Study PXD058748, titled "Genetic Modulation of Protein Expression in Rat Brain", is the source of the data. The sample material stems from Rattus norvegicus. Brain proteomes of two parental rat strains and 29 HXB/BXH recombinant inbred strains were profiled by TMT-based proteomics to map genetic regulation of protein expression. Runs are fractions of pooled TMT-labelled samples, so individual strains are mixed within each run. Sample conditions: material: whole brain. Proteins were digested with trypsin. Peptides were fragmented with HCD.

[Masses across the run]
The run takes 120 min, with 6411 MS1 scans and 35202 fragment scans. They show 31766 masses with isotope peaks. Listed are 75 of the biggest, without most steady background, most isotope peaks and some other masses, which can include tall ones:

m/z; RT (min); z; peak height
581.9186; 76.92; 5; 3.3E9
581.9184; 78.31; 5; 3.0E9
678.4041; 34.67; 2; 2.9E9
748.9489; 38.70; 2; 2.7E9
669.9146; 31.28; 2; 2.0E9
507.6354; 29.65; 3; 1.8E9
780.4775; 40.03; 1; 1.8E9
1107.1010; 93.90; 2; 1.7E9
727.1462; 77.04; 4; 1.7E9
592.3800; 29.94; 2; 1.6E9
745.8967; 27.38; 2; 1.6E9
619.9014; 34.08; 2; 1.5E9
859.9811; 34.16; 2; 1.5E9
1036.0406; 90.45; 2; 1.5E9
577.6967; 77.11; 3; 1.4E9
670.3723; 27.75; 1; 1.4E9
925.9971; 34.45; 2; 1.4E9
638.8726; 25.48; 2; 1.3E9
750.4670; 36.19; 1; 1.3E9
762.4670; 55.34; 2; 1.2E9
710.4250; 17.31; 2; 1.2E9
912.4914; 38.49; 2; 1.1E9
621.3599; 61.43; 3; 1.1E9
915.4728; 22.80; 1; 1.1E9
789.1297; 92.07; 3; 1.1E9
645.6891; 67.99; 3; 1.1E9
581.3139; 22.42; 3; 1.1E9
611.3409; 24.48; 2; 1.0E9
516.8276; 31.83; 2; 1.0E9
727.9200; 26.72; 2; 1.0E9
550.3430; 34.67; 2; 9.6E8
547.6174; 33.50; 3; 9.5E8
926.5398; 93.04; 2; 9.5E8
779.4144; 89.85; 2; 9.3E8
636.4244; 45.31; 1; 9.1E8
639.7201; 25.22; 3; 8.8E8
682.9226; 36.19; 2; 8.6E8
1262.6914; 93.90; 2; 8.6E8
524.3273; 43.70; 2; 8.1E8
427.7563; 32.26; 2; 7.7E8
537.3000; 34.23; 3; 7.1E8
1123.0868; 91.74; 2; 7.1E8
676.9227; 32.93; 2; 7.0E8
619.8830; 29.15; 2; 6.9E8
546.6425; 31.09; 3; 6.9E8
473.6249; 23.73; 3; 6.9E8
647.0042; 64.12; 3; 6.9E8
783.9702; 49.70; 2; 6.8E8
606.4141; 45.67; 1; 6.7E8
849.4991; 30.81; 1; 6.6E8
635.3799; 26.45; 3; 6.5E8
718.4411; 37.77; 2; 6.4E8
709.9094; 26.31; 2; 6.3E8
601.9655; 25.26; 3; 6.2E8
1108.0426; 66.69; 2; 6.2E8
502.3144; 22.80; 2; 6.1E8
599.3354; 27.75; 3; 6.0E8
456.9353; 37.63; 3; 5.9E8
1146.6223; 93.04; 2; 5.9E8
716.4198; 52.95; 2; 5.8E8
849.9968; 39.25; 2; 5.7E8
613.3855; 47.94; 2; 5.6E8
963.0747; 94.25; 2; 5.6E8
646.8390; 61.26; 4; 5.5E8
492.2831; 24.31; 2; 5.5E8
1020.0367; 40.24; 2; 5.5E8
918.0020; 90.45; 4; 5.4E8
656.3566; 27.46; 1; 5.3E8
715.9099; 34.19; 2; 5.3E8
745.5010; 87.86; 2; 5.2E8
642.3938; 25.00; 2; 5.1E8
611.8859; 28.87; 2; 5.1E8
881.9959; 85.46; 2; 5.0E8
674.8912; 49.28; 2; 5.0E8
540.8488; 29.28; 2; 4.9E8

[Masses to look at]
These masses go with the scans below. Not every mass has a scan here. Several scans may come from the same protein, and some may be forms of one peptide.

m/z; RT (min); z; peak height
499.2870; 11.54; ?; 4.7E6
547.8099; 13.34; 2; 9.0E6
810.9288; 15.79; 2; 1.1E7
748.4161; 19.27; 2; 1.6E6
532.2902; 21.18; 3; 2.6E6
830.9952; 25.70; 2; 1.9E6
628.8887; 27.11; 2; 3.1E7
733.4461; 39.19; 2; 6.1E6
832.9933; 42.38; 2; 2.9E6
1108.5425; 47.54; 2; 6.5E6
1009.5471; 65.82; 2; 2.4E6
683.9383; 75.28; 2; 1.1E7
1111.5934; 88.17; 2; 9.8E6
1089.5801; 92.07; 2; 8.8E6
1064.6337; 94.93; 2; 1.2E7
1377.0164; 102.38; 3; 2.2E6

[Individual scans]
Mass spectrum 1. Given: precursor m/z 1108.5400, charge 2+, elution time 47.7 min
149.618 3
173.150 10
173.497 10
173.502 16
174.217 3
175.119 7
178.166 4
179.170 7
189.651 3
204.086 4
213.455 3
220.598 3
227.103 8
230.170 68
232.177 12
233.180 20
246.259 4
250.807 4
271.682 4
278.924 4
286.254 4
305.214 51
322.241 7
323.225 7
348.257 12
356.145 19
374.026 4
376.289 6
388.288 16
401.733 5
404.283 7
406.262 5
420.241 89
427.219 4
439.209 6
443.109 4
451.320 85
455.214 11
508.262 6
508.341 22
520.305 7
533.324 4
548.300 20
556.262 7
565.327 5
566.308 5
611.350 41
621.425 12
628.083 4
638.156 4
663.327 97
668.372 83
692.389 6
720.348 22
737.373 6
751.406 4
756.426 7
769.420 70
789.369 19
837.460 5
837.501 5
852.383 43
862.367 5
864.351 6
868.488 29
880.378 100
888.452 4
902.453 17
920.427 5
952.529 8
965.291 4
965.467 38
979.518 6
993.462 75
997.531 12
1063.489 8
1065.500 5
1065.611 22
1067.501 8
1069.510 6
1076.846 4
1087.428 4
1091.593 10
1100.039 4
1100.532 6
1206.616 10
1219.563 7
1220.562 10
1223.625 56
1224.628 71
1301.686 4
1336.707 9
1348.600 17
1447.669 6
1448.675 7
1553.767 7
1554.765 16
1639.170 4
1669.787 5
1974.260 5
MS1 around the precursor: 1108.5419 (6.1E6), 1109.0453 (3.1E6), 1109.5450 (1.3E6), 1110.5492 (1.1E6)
Rank 1: [+304.2071]-DQDGC[+57.0215]LPEEVTGC[+57.0215]K[+304.2071] (0.99)
Protein: Acyl-CoA-binding domain-containing protein 6 (Acbd6, Q5RJK8)
Fragment annotation: 451.320 = y1; 611.350 = y2; 668.372 = y3; 769.420 = y4; 868.488 = y5; 997.531 = y6; 1223.625 = y8; 1336.707 = y9; 1553.767 = y11; 420.241 = b1; 548.300 = b2; 663.327 = b3; 720.348 = b4; 880.378 = b5; 993.462 = b6; 1219.563 = b8; 1348.600 = b9; 1447.669 = b10; 751.406 = y4-H2O; 979.518 = y6-H2O; 862.367 = b5-H2O; 520.305 = a2; 852.383 = a5; 965.467 = a6; 1100.039 = parent-NH3^2+; 227.103 = internal PE; 356.145 = internal PEE; 455.214 = internal PEEV; 556.262 = internal PEEVT; 305.214 = tag ion; 1100.532 = parent-NH3^2+ isotope; 1220.562 = b8 isotope; 1224.628 = y8 isotope; 1448.675 = b10 isotope

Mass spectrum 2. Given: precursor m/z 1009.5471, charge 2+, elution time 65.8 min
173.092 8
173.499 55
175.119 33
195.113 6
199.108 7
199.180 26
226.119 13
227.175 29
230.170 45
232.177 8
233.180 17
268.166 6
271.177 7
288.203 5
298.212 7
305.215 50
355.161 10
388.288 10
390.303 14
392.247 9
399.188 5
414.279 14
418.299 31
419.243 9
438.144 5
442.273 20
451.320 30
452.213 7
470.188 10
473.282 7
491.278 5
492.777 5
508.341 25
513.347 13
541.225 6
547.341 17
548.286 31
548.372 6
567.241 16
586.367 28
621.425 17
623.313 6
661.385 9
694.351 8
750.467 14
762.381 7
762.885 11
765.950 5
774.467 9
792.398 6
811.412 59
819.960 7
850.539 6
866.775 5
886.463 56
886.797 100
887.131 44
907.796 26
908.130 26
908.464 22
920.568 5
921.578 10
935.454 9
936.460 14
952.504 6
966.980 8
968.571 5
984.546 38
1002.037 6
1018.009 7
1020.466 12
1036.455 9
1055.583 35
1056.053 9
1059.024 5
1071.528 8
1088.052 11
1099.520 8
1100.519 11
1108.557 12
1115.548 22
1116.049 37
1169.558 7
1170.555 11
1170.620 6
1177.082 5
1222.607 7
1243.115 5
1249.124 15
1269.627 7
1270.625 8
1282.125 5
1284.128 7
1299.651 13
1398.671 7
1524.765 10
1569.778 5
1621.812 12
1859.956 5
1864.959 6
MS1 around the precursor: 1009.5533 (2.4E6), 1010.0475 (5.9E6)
Rank 1: [+304.2071]-LENC[+57.0215]NYAVELGK[+304.2071] (0.60); [+304.2071]-IENC[+57.0215]NYAVELGK[+304.2071] (0.30)
The sequence fits with Ile and with Leu.
Protein: Plastin-3 (Pls3, Q63598)
Fragment annotation under the best match: 451.320 = y1; 508.341 = y2; 621.425 = y3; 750.467 = y4; 920.568 = y6; 418.299 = b1; 547.341 = b2; 661.385 = b3; 935.454 = b5; 1169.558 = b7; 390.303 = a1; 305.215 = tag ion

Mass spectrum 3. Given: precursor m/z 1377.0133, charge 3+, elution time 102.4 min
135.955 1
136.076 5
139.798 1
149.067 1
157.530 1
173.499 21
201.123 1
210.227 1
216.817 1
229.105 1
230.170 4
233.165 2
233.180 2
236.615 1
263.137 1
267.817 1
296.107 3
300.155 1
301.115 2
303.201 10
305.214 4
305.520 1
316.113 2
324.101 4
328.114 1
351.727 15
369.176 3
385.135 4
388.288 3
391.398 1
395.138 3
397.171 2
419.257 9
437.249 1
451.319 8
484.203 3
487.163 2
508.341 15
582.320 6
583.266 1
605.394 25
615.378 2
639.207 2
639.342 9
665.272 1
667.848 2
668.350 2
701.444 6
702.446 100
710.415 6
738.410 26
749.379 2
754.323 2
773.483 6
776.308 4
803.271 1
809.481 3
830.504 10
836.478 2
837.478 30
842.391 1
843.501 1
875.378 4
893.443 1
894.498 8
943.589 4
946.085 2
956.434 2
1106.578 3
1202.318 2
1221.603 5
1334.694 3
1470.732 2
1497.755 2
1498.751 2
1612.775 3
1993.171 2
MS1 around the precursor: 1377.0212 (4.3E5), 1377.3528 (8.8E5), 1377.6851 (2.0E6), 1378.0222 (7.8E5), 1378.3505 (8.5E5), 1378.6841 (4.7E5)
Rank 1: [+304.2071]-NYGVVGPDDLYDVYC[+57.0215]YAEDLNGELFLGAPPGK[+304.2071] (0.99)
Protein: Brevican core protein (Bcan, P55068)
Fragment annotation: 451.319 = y1; 508.341 = y2; 605.394 = y3; 303.201 = y3^2+; 702.446 = y4; 351.727 = y4^2+; 773.483 = y5; 830.504 = y6; 943.589 = y7; 419.257 = b1; 582.320 = b2; 639.342 = b3; 738.410 = b4; 837.478 = b5; 894.498 = b6; 1106.578 = b8; 1221.603 = b9; 1334.694 = b10; 1497.755 = b11; 1612.775 = b12; 710.415 = a4; 809.481 = a5; 263.137 = internal VY; 296.107 = internal YC[+57.0215]-CO; 300.155 = internal GEL; 301.115 = internal NGE; 316.113 = internal AED; 324.101 = internal YC[+57.0215]; 328.114 = internal PDD; 369.176 = internal VGPD; 385.135 = internal GPDD; 395.138 = internal C[+57.0215]YA; 487.163 = internal YC[+57.0215]Y; 136.076 = immonium Y; 305.214 = tag ion; 1498.751 = b11 isotope

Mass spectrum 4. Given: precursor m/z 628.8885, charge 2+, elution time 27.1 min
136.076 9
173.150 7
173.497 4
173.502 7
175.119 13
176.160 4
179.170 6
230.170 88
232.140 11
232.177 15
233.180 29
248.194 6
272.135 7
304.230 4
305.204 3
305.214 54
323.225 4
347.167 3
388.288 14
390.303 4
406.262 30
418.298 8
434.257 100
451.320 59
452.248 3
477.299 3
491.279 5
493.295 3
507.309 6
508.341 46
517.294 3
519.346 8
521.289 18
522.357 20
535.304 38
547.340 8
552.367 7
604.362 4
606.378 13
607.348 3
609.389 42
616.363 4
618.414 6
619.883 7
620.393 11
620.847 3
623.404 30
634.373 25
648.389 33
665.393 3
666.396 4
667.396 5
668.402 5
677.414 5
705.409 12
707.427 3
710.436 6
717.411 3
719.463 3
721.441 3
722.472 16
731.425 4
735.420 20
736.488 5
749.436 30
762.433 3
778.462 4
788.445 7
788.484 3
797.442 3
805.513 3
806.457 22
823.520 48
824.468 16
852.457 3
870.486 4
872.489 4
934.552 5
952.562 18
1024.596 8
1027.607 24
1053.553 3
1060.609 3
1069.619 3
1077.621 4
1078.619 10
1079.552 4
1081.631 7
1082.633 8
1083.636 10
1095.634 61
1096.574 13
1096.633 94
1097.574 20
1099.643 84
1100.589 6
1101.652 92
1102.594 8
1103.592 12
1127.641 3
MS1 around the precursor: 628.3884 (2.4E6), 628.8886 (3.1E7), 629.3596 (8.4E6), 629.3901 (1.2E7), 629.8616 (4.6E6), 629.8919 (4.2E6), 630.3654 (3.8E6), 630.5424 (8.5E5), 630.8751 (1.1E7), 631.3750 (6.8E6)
Rank 1: [+304.2071]-TEVVHVIR (0.90)
Protein: Ankyrin 3 (Ank3, A0ABK0M8U1)
Fragment annotation: 175.119 = y1; 623.404 = y5; 722.472 = y6; 406.262 = b1; 535.304 = b2; 634.373 = b3; 870.486 = b5; 1082.633 = b7; 517.294 = b2-H2O; 616.363 = b3-H2O; 507.309 = a2; 606.378 = a3; 619.883 = parent-H2O^2+; 305.214 = tag ion; 1083.636 = b7 isotope

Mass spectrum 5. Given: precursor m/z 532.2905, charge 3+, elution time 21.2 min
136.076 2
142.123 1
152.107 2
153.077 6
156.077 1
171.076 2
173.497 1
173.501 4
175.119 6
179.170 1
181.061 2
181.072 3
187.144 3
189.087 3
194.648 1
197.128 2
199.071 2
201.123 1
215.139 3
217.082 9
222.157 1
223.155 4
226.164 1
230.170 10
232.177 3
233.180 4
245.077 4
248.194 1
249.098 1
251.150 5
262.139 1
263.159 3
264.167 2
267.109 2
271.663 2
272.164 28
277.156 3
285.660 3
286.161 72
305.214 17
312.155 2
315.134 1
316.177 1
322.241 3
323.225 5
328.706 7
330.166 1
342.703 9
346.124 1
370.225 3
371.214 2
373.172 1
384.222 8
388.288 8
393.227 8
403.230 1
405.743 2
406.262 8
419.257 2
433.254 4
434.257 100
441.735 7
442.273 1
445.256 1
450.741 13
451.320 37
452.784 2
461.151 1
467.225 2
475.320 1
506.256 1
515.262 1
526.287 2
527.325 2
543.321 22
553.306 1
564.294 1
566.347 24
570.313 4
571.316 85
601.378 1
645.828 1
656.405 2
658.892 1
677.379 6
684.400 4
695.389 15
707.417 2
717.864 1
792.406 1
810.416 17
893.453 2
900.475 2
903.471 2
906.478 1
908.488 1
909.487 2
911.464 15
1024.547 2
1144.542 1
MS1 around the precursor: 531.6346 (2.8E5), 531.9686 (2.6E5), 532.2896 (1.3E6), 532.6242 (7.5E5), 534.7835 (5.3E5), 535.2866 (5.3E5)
Rank 1: [+304.2071]-EHLTDEDK[+304.2071] (0.99)
Protein: a variant or close relative of Plastin-3 (Pls3, Q63598)
Fragment annotation: 451.320 = y1; 226.164 = y1^2+; 566.347 = y2; 695.389 = y3; 810.416 = y4; 911.464 = y5; 1024.547 = y6; 434.257 = b1; 571.316 = b2; 286.161 = b2^2+; 684.400 = b3; 342.703 = b3^2+; 393.227 = b4^2+; 900.475 = b5; 450.741 = b5^2+; 515.262 = b6^2+; 1144.542 = b7; 677.379 = y3-H2O; 792.406 = y4-H2O; 893.453 = y5-H2O; 553.306 = b2-H2O; 277.156 = b2-H2O^2+; 384.222 = b4-H2O^2+; 441.735 = b5-H2O^2+; 506.256 = b6-H2O^2+; 406.262 = a1; 543.321 = a2; 656.405 = a3; 526.287 = parent-H2O^3+; 187.144 = internal LT-CO; 189.087 = internal TD-CO; 197.128 = internal LT-H2O; 199.071 = internal TD-H2O; 215.139 = internal LT; 217.082 = internal TD; 223.155 = internal HL-CO; 245.077 = internal DE; 251.150 = internal HL; 312.155 = internal LTD-H2O; 330.166 = internal LTD; 346.124 = internal TDE; 461.151 = internal TDED; 467.225 = internal HLTD; 305.214 = tag ion

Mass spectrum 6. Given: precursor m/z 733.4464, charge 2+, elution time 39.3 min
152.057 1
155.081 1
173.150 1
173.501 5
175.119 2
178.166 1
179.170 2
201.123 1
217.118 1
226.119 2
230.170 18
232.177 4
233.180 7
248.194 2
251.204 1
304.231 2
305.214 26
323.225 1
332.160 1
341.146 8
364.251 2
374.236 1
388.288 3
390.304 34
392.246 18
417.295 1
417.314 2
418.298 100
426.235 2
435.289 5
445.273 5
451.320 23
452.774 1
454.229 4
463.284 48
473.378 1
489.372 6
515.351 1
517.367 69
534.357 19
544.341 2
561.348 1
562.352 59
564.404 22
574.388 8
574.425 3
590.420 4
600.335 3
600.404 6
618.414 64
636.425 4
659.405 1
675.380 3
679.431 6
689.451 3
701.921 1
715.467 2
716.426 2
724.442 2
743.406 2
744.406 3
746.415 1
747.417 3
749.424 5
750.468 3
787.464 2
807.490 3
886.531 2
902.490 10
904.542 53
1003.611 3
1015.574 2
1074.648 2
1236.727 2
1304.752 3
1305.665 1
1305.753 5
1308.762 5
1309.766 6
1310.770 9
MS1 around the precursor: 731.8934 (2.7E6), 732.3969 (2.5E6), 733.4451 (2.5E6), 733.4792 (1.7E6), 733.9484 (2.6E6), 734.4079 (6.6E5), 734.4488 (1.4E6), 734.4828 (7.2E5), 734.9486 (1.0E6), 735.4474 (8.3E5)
Rank 1: [+304.2071]-SLGPQDLK[+304.2071] (0.99)
Protein: a variant or close relative of Ankyrin 3 (Ank3, A0ABK0M8U1)
Fragment annotation: 451.320 = y1; 564.404 = y2; 679.431 = y3; 807.490 = y4; 904.542 = y5; 452.774 = y5^2+; 1074.648 = y7; 392.246 = b1; 562.352 = b3; 659.405 = b4; 787.464 = b5; 902.490 = b6; 1015.574 = b7; 886.531 = y5-H2O; 544.341 = b3-H2O; 364.251 = a1; 534.357 = a3; 724.442 = parent-H2O^2+; 341.146 = internal PQD; 454.229 = internal PQDL; 305.214 = tag ion

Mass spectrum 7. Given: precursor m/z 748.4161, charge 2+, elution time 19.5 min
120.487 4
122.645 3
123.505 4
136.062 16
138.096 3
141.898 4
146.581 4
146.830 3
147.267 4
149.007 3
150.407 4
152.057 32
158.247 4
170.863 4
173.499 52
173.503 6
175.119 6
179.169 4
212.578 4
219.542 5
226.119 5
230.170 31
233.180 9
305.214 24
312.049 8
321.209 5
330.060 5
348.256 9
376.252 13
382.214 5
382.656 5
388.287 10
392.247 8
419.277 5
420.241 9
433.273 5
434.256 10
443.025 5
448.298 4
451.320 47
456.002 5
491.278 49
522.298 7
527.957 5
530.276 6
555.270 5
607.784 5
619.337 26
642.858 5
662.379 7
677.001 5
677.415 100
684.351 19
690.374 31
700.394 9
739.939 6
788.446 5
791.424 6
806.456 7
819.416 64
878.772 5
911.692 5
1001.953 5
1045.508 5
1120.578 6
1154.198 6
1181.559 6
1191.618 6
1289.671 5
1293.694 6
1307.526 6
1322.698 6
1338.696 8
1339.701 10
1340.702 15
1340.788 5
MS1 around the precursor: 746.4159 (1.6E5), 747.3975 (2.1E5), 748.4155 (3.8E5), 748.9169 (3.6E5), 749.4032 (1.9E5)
Rank 1: [+304.2071]-ADQAEPEK[+304.2071] (0.99)
Protein: Proton-coupled zinc antiporter SLC30A1 (Slc30a1, Q62720)
Fragment annotation: 451.320 = y1; 677.415 = y3; 806.456 = y4; 1120.578 = y7; 376.252 = b1; 491.278 = b2; 619.337 = b3; 690.374 = b4; 819.416 = b5; 1045.508 = b7; 788.446 = y4-H2O; 348.256 = a1; 662.379 = a4; 791.424 = a5; 305.214 = tag ion

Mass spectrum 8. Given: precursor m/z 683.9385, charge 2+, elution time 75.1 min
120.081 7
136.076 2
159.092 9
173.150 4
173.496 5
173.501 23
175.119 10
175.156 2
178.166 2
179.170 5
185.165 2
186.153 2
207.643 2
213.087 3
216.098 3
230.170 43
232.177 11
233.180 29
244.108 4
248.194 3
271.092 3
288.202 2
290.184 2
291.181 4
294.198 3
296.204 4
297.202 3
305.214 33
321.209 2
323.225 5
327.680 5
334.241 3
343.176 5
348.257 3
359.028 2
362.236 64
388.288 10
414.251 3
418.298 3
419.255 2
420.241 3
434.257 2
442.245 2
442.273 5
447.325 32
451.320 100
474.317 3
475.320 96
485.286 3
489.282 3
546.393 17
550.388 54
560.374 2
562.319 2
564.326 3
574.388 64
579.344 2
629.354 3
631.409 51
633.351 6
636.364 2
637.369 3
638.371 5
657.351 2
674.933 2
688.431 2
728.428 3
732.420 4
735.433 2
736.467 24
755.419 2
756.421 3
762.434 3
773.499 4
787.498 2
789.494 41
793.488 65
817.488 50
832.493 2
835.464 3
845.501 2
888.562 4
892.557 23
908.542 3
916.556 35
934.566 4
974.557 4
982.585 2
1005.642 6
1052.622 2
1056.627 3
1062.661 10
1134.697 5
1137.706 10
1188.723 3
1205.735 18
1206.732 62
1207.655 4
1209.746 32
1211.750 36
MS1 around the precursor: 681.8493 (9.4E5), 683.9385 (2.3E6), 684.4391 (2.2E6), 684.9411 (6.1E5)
Rank 1: [+304.2071]-GLVGWVK[+304.2071] (0.99)
Protein: Acylphosphatase-2 (Acyp2, P35745)
Fragment annotation: 451.320 = y1; 550.388 = y2; 736.467 = y3; 793.488 = y4; 892.557 = y5; 1005.642 = y6; 362.236 = b1; 475.320 = b2; 574.388 = b3; 631.409 = b4; 817.488 = b5; 916.556 = b6; 334.241 = a1; 447.325 = a2; 546.393 = a3; 789.494 = a5; 888.562 = a6; 674.933 = parent-H2O^2+; 244.108 = internal GW; 343.176 = internal VGW; 442.245 = internal VGWV; 159.092 = immonium W; 305.214 = tag ion

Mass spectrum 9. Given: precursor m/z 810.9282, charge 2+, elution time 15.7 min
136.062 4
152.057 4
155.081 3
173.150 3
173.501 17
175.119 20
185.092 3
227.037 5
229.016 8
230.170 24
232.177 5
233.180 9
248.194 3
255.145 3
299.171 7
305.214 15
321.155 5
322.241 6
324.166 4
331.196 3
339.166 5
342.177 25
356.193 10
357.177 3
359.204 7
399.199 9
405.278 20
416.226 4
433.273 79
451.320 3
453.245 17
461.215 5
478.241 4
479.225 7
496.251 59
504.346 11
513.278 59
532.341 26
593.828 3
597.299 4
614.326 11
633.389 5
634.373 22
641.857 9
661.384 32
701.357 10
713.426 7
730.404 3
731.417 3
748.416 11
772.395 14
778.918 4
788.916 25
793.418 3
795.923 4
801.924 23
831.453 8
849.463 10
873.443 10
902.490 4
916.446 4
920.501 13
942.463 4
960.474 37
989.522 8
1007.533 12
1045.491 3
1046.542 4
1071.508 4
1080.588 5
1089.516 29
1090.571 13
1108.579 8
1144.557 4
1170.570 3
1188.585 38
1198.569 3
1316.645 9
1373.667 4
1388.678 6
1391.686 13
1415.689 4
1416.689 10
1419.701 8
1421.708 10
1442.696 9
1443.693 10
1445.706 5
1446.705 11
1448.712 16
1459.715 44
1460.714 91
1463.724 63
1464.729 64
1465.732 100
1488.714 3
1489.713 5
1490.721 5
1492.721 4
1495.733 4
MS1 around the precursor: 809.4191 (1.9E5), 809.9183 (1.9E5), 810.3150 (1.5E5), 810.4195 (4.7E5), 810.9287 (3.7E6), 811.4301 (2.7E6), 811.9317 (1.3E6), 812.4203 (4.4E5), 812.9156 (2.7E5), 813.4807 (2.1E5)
Rank 1: [+304.2071]-QVESTASTPGPSR (0.99)
Protein: Septin-9 (Septin9, Q9QZR6)
Fragment annotation: 175.119 = y1; 359.204 = y3; 416.226 = y4; 513.278 = y5; 614.326 = y6; 701.357 = y7; 772.395 = y8; 873.443 = y9; 960.474 = y10; 1089.516 = y11; 1188.585 = y12; 433.273 = b1; 532.341 = b2; 661.384 = b3; 748.416 = b4; 849.463 = b5; 920.501 = b6; 1007.533 = b7; 1108.579 = b8; 342.177 = y3-NH3; 399.199 = y4-NH3; 496.251 = y5-NH3; 597.299 = y6-NH3; 942.463 = y10-H2O; 1071.508 = y11-H2O; 1170.570 = y12-H2O; 730.404 = b4-H2O; 831.453 = b5-H2O; 902.490 = b6-H2O; 989.522 = b7-H2O; 1090.571 = b8-H2O; 405.278 = a1; 504.346 = a2; 633.389 = a3; 1080.588 = a8; 801.924 = parent-H2O^2+; 155.081 = internal PG; 185.092 = internal PS; 339.166 = internal PGPS; 357.177 = internal ASTP; 305.214 = tag ion

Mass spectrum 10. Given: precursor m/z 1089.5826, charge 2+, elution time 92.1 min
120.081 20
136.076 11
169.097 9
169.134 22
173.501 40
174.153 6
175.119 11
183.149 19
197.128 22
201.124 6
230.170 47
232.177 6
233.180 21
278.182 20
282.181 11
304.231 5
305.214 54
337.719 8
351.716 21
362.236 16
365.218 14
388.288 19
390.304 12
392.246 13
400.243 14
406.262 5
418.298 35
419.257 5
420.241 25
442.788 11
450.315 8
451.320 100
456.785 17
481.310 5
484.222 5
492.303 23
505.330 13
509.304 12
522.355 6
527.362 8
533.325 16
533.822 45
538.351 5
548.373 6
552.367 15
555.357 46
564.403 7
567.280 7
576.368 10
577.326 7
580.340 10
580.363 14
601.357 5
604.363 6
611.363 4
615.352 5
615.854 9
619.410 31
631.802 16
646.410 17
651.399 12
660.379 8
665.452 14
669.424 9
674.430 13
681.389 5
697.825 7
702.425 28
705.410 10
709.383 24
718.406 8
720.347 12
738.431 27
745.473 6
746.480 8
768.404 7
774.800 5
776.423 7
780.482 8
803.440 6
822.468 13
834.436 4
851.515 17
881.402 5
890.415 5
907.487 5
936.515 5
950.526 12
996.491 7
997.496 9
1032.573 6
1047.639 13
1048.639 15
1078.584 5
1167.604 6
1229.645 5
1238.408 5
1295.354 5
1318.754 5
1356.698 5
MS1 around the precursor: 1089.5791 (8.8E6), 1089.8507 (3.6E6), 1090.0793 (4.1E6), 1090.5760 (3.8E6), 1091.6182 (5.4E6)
Rank 1: [+304.2071]-GFAELQTDMTDLTK[+304.2071] (0.99)
Protein: Plexin-D1 (Plxnd1, D4AA77)
Fragment annotation: 451.320 = y1; 552.367 = y2; 665.452 = y3; 780.482 = y4; 1356.698 = y9; 362.236 = b1; 509.304 = b2; 580.340 = b3; 709.383 = b4; 822.468 = b5; 950.526 = b6; 481.310 = a2; 681.389 = a4; 120.081 = immonium F; 305.214 = tag ion

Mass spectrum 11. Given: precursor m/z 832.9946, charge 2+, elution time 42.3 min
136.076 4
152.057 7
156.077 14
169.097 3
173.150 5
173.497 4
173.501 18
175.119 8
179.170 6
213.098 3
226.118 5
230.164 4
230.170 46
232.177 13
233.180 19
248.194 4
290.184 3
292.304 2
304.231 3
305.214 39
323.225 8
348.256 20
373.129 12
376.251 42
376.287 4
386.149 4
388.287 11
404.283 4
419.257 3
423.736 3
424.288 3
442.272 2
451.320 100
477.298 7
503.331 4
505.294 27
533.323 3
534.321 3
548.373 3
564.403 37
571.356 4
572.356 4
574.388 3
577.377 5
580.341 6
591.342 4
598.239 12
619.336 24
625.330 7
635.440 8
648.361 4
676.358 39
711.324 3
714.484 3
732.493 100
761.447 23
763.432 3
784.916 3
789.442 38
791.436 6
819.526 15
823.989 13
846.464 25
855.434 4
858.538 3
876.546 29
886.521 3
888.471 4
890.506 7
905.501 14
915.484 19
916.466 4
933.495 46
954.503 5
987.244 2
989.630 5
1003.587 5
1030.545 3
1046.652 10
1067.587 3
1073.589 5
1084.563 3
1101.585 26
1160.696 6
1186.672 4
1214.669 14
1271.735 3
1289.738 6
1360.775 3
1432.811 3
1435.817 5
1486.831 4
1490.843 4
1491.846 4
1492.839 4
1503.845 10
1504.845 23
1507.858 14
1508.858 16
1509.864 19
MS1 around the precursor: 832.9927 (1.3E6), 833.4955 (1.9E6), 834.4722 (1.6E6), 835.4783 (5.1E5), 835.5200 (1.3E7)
Rank 1: [+304.2071]-AENGLGSPAIK[+304.2071] (0.99)
Protein: MAM domain-containing glycosylphosphatidylinositol anchor protein 2 (Mdga2, P60756)
Fragment annotation: 451.320 = y1; 564.403 = y2; 635.440 = y3; 732.493 = y4; 819.526 = y5; 876.546 = y6; 989.630 = y7; 1046.652 = y8; 1160.696 = y9; 1289.738 = y10; 376.251 = b1; 505.294 = b2; 619.336 = b3; 676.358 = b4; 789.442 = b5; 846.464 = b6; 933.495 = b7; 1030.545 = b8; 1101.585 = b9; 1214.669 = b10; 714.484 = y4-H2O; 858.538 = y6-H2O; 1271.735 = y10-H2O; 915.484 = b7-H2O; 916.466 = b7-NH3; 1084.563 = b9-NH3; 348.256 = a1; 477.298 = a2; 591.342 = a3; 648.361 = a4; 761.447 = a5; 905.501 = a7; 1073.589 = a9; 1186.672 = a10; 823.989 = parent-H2O^2+; 169.097 = internal PA; 305.214 = tag ion

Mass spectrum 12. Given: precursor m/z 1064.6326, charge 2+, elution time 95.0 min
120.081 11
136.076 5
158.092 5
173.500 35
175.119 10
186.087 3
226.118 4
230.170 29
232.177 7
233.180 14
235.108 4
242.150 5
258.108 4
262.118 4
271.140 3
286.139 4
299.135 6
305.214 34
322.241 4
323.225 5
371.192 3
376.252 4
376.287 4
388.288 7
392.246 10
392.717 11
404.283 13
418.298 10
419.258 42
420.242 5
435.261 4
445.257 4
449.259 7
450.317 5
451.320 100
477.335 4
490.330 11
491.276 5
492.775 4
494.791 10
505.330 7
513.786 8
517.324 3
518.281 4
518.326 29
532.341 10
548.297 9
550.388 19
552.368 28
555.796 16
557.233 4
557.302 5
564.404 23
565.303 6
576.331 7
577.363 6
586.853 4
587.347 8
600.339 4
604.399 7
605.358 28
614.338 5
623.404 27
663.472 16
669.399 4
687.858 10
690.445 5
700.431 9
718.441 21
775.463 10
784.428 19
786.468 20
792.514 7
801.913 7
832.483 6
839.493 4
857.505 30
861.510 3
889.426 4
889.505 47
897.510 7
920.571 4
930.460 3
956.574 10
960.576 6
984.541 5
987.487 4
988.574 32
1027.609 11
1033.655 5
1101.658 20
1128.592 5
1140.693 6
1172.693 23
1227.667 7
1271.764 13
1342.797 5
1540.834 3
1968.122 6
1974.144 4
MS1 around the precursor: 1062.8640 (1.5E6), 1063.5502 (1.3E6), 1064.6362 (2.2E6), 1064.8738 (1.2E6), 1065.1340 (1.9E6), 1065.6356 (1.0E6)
Rank 1: [+304.2071]-NVSLGNVLAVAYATK[+304.2071] (0.99)
Protein: Dipeptidyl peptidase 3 (Dpp3, O55096)
Fragment annotation: 451.320 = y1; 552.368 = y2; 623.404 = y3; 786.468 = y4; 857.505 = y5; 956.574 = y6; 1027.609 = y7; 1140.693 = y8; 419.258 = b1; 518.326 = b2; 605.358 = b3; 718.441 = b4; 775.463 = b5; 889.505 = b6; 988.574 = b7; 1101.658 = b8; 1172.693 = b9; 1271.764 = b10; 1342.797 = b11; 839.493 = y5-H2O; 587.347 = b3-H2O; 700.431 = b4-H2O; 490.330 = a2; 577.363 = a3; 690.445 = a4; 861.510 = a6; 960.576 = a7; 235.108 = internal AY; 242.150 = internal AVA; 271.140 = internal GNV; 136.076 = immonium Y; 305.214 = tag ion

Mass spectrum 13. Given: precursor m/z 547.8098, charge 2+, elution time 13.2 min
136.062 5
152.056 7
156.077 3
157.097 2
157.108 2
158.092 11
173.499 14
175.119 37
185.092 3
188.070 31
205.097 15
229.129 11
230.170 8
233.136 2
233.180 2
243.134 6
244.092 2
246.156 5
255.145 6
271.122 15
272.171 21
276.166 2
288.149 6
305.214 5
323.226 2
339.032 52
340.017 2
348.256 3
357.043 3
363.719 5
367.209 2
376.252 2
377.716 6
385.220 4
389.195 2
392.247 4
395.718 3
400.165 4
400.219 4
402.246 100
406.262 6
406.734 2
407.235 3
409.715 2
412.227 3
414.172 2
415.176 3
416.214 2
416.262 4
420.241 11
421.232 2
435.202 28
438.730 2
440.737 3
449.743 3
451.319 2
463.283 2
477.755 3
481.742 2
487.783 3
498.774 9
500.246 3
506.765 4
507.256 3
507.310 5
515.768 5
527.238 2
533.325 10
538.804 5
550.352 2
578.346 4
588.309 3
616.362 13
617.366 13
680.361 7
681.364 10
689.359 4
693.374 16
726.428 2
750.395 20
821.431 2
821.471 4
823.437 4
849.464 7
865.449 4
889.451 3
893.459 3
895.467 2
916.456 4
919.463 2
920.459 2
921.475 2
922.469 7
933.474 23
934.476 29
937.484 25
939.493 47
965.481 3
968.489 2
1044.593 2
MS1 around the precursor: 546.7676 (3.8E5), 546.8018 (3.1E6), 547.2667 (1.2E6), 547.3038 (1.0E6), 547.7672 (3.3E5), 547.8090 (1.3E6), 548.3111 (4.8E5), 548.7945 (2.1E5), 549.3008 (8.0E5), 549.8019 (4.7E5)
Rank 1: [+304.2071]-TTADGVAR (0.99)
Protein: Glutamate receptor 3 (Gria3, P19492)
Fragment annotation: 175.119 = y1; 246.156 = y2; 402.246 = y4; 588.309 = y6; 689.359 = y7; 406.262 = b1; 507.310 = b2; 578.346 = b3; 693.374 = b4; 750.395 = b5; 849.464 = b6; 157.108 = y1-H2O; 158.092 = y1-NH3; 229.129 = y2-NH3; 385.220 = y4-NH3; 500.246 = y5-NH3; 550.352 = a3; 821.471 = a6; 538.804 = parent-H2O^2+; 244.092 = internal ADG; 305.214 = tag ion

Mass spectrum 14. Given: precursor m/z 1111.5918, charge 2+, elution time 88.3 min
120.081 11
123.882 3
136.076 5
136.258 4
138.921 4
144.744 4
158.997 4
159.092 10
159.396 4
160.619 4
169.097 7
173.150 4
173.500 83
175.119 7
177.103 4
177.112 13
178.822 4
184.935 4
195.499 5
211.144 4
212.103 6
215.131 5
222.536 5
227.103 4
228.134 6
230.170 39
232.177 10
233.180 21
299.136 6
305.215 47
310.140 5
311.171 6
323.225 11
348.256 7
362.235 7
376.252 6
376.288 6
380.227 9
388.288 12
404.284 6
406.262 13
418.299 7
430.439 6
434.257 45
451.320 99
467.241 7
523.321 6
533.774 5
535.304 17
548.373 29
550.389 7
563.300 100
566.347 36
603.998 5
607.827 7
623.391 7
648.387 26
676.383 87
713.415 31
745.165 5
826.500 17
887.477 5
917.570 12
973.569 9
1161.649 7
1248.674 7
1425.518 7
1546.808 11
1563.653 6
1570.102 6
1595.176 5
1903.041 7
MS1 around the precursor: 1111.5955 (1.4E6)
Rank 1: [+304.2071]-EELPNSSTSFLFDK[+304.2071] (0.99)
Protein: Neurobeachin (Nbea, A0A8I6AP41)
Fragment annotation: 451.320 = y1; 566.347 = y2; 713.415 = y3; 826.500 = y4; 973.569 = y5; 1161.649 = y7; 1248.674 = y8; 1546.808 = y11; 434.257 = b1; 563.300 = b2; 676.383 = b3; 887.477 = b5; 406.262 = a1; 535.304 = a2; 648.387 = a3; 211.144 = internal LP; 212.103 = internal PN; 299.136 = internal PNS; 120.081 = immonium F; 305.215 = tag ion

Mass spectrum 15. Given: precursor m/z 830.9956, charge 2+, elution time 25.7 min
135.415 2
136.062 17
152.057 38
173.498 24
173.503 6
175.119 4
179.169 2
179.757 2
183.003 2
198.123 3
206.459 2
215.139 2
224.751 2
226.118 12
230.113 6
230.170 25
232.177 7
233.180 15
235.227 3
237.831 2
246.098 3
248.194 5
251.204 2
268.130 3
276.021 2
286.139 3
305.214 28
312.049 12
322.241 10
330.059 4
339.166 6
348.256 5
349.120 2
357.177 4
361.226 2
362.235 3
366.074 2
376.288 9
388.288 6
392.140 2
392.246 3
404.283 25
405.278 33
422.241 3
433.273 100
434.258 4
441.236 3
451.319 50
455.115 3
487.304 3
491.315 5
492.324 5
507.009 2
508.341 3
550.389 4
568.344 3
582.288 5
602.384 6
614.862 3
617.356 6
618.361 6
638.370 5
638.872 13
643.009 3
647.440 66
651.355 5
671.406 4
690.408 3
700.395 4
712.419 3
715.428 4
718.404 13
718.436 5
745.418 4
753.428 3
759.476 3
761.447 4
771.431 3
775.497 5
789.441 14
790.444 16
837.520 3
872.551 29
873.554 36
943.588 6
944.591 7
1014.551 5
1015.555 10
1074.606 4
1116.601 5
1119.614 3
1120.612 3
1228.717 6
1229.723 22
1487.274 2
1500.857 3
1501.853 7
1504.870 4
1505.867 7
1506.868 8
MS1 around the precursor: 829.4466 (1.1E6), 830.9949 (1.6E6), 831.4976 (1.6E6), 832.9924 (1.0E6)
Rank 1: [+304.2071]-QPSTAPQPVK[+304.2071] (0.99)
Protein: Bridge-like lipid transfer protein family member 1 (Bltp1, F1LVK0)
Fragment annotation: 451.319 = y1; 550.389 = y2; 647.440 = y3; 775.497 = y4; 872.551 = y5; 943.588 = y6; 1228.717 = y9; 614.862 = y9^2+; 433.273 = b1; 617.356 = b3; 718.404 = b4; 789.441 = b5; 1014.551 = b7; 700.395 = b4-H2O; 771.431 = b5-H2O; 405.278 = a1; 690.408 = a4; 761.447 = a5; 268.130 = internal PST-H2O; 286.139 = internal PST; 357.177 = internal PSTA; 422.241 = internal PQPV; 582.288 = internal PSTAPQ; 305.214 = tag ion; 944.591 = y6 isotope

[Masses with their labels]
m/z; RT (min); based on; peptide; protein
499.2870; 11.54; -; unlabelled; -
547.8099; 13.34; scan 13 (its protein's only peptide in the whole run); [+304.2071]-TTADGVAR; Gria3 (rests on one peptide)
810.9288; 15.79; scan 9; [+304.2071]-QVESTASTPGPSR; Septin9
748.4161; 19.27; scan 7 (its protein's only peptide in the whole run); [+304.2071]-ADQAEPEK[+304.2071]; Slc30a1 (rests on one peptide)
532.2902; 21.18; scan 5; [+304.2071]-EHLTDEDK[+304.2071]; a variant or close relative of Pls3
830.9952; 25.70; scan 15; [+304.2071]-QPSTAPQPVK[+304.2071]; Bltp1
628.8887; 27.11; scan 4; [+304.2071]-TEVVHVIR; Ank3
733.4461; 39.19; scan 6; [+304.2071]-SLGPQDLK[+304.2071]; a variant or close relative of Ank3
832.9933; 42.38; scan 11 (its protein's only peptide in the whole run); [+304.2071]-AENGLGSPAIK[+304.2071]; Mdga2 (rests on one peptide)
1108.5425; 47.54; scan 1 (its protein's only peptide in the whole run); [+304.2071]-DQDGC[+57.0215]LPEEVTGC[+57.0215]K[+304.2071]; Acbd6 (rests on one peptide)
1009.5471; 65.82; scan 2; [+304.2071]-LENC[+57.0215]NYAVELGK[+304.2071] (I or L uncertain); Pls3
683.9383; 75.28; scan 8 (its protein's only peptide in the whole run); [+304.2071]-GLVGWVK[+304.2071]; Acyp2 (rests on one peptide)
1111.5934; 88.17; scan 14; [+304.2071]-EELPNSSTSFLFDK[+304.2071]; Nbea
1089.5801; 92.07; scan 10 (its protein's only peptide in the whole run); [+304.2071]-GFAELQTDMTDLTK[+304.2071]; Plxnd1 (rests on one peptide)
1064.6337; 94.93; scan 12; [+304.2071]-NVSLGNVLAVAYATK[+304.2071]; Dpp3
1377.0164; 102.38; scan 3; [+304.2071]-NYGVVGPDDLYDVYC[+57.0215]YAEDLNGELFLGAPPGK[+304.2071]; Bcan

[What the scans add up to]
- Scans 2 and 5: 2 peptides of Plastin-3 (Pls3, Q63598) or of its close relatives.
- Scans 4 and 6: 2 peptides of Ankyrin 3 (Ank3, A0ABK0M8U1) or of its close relatives.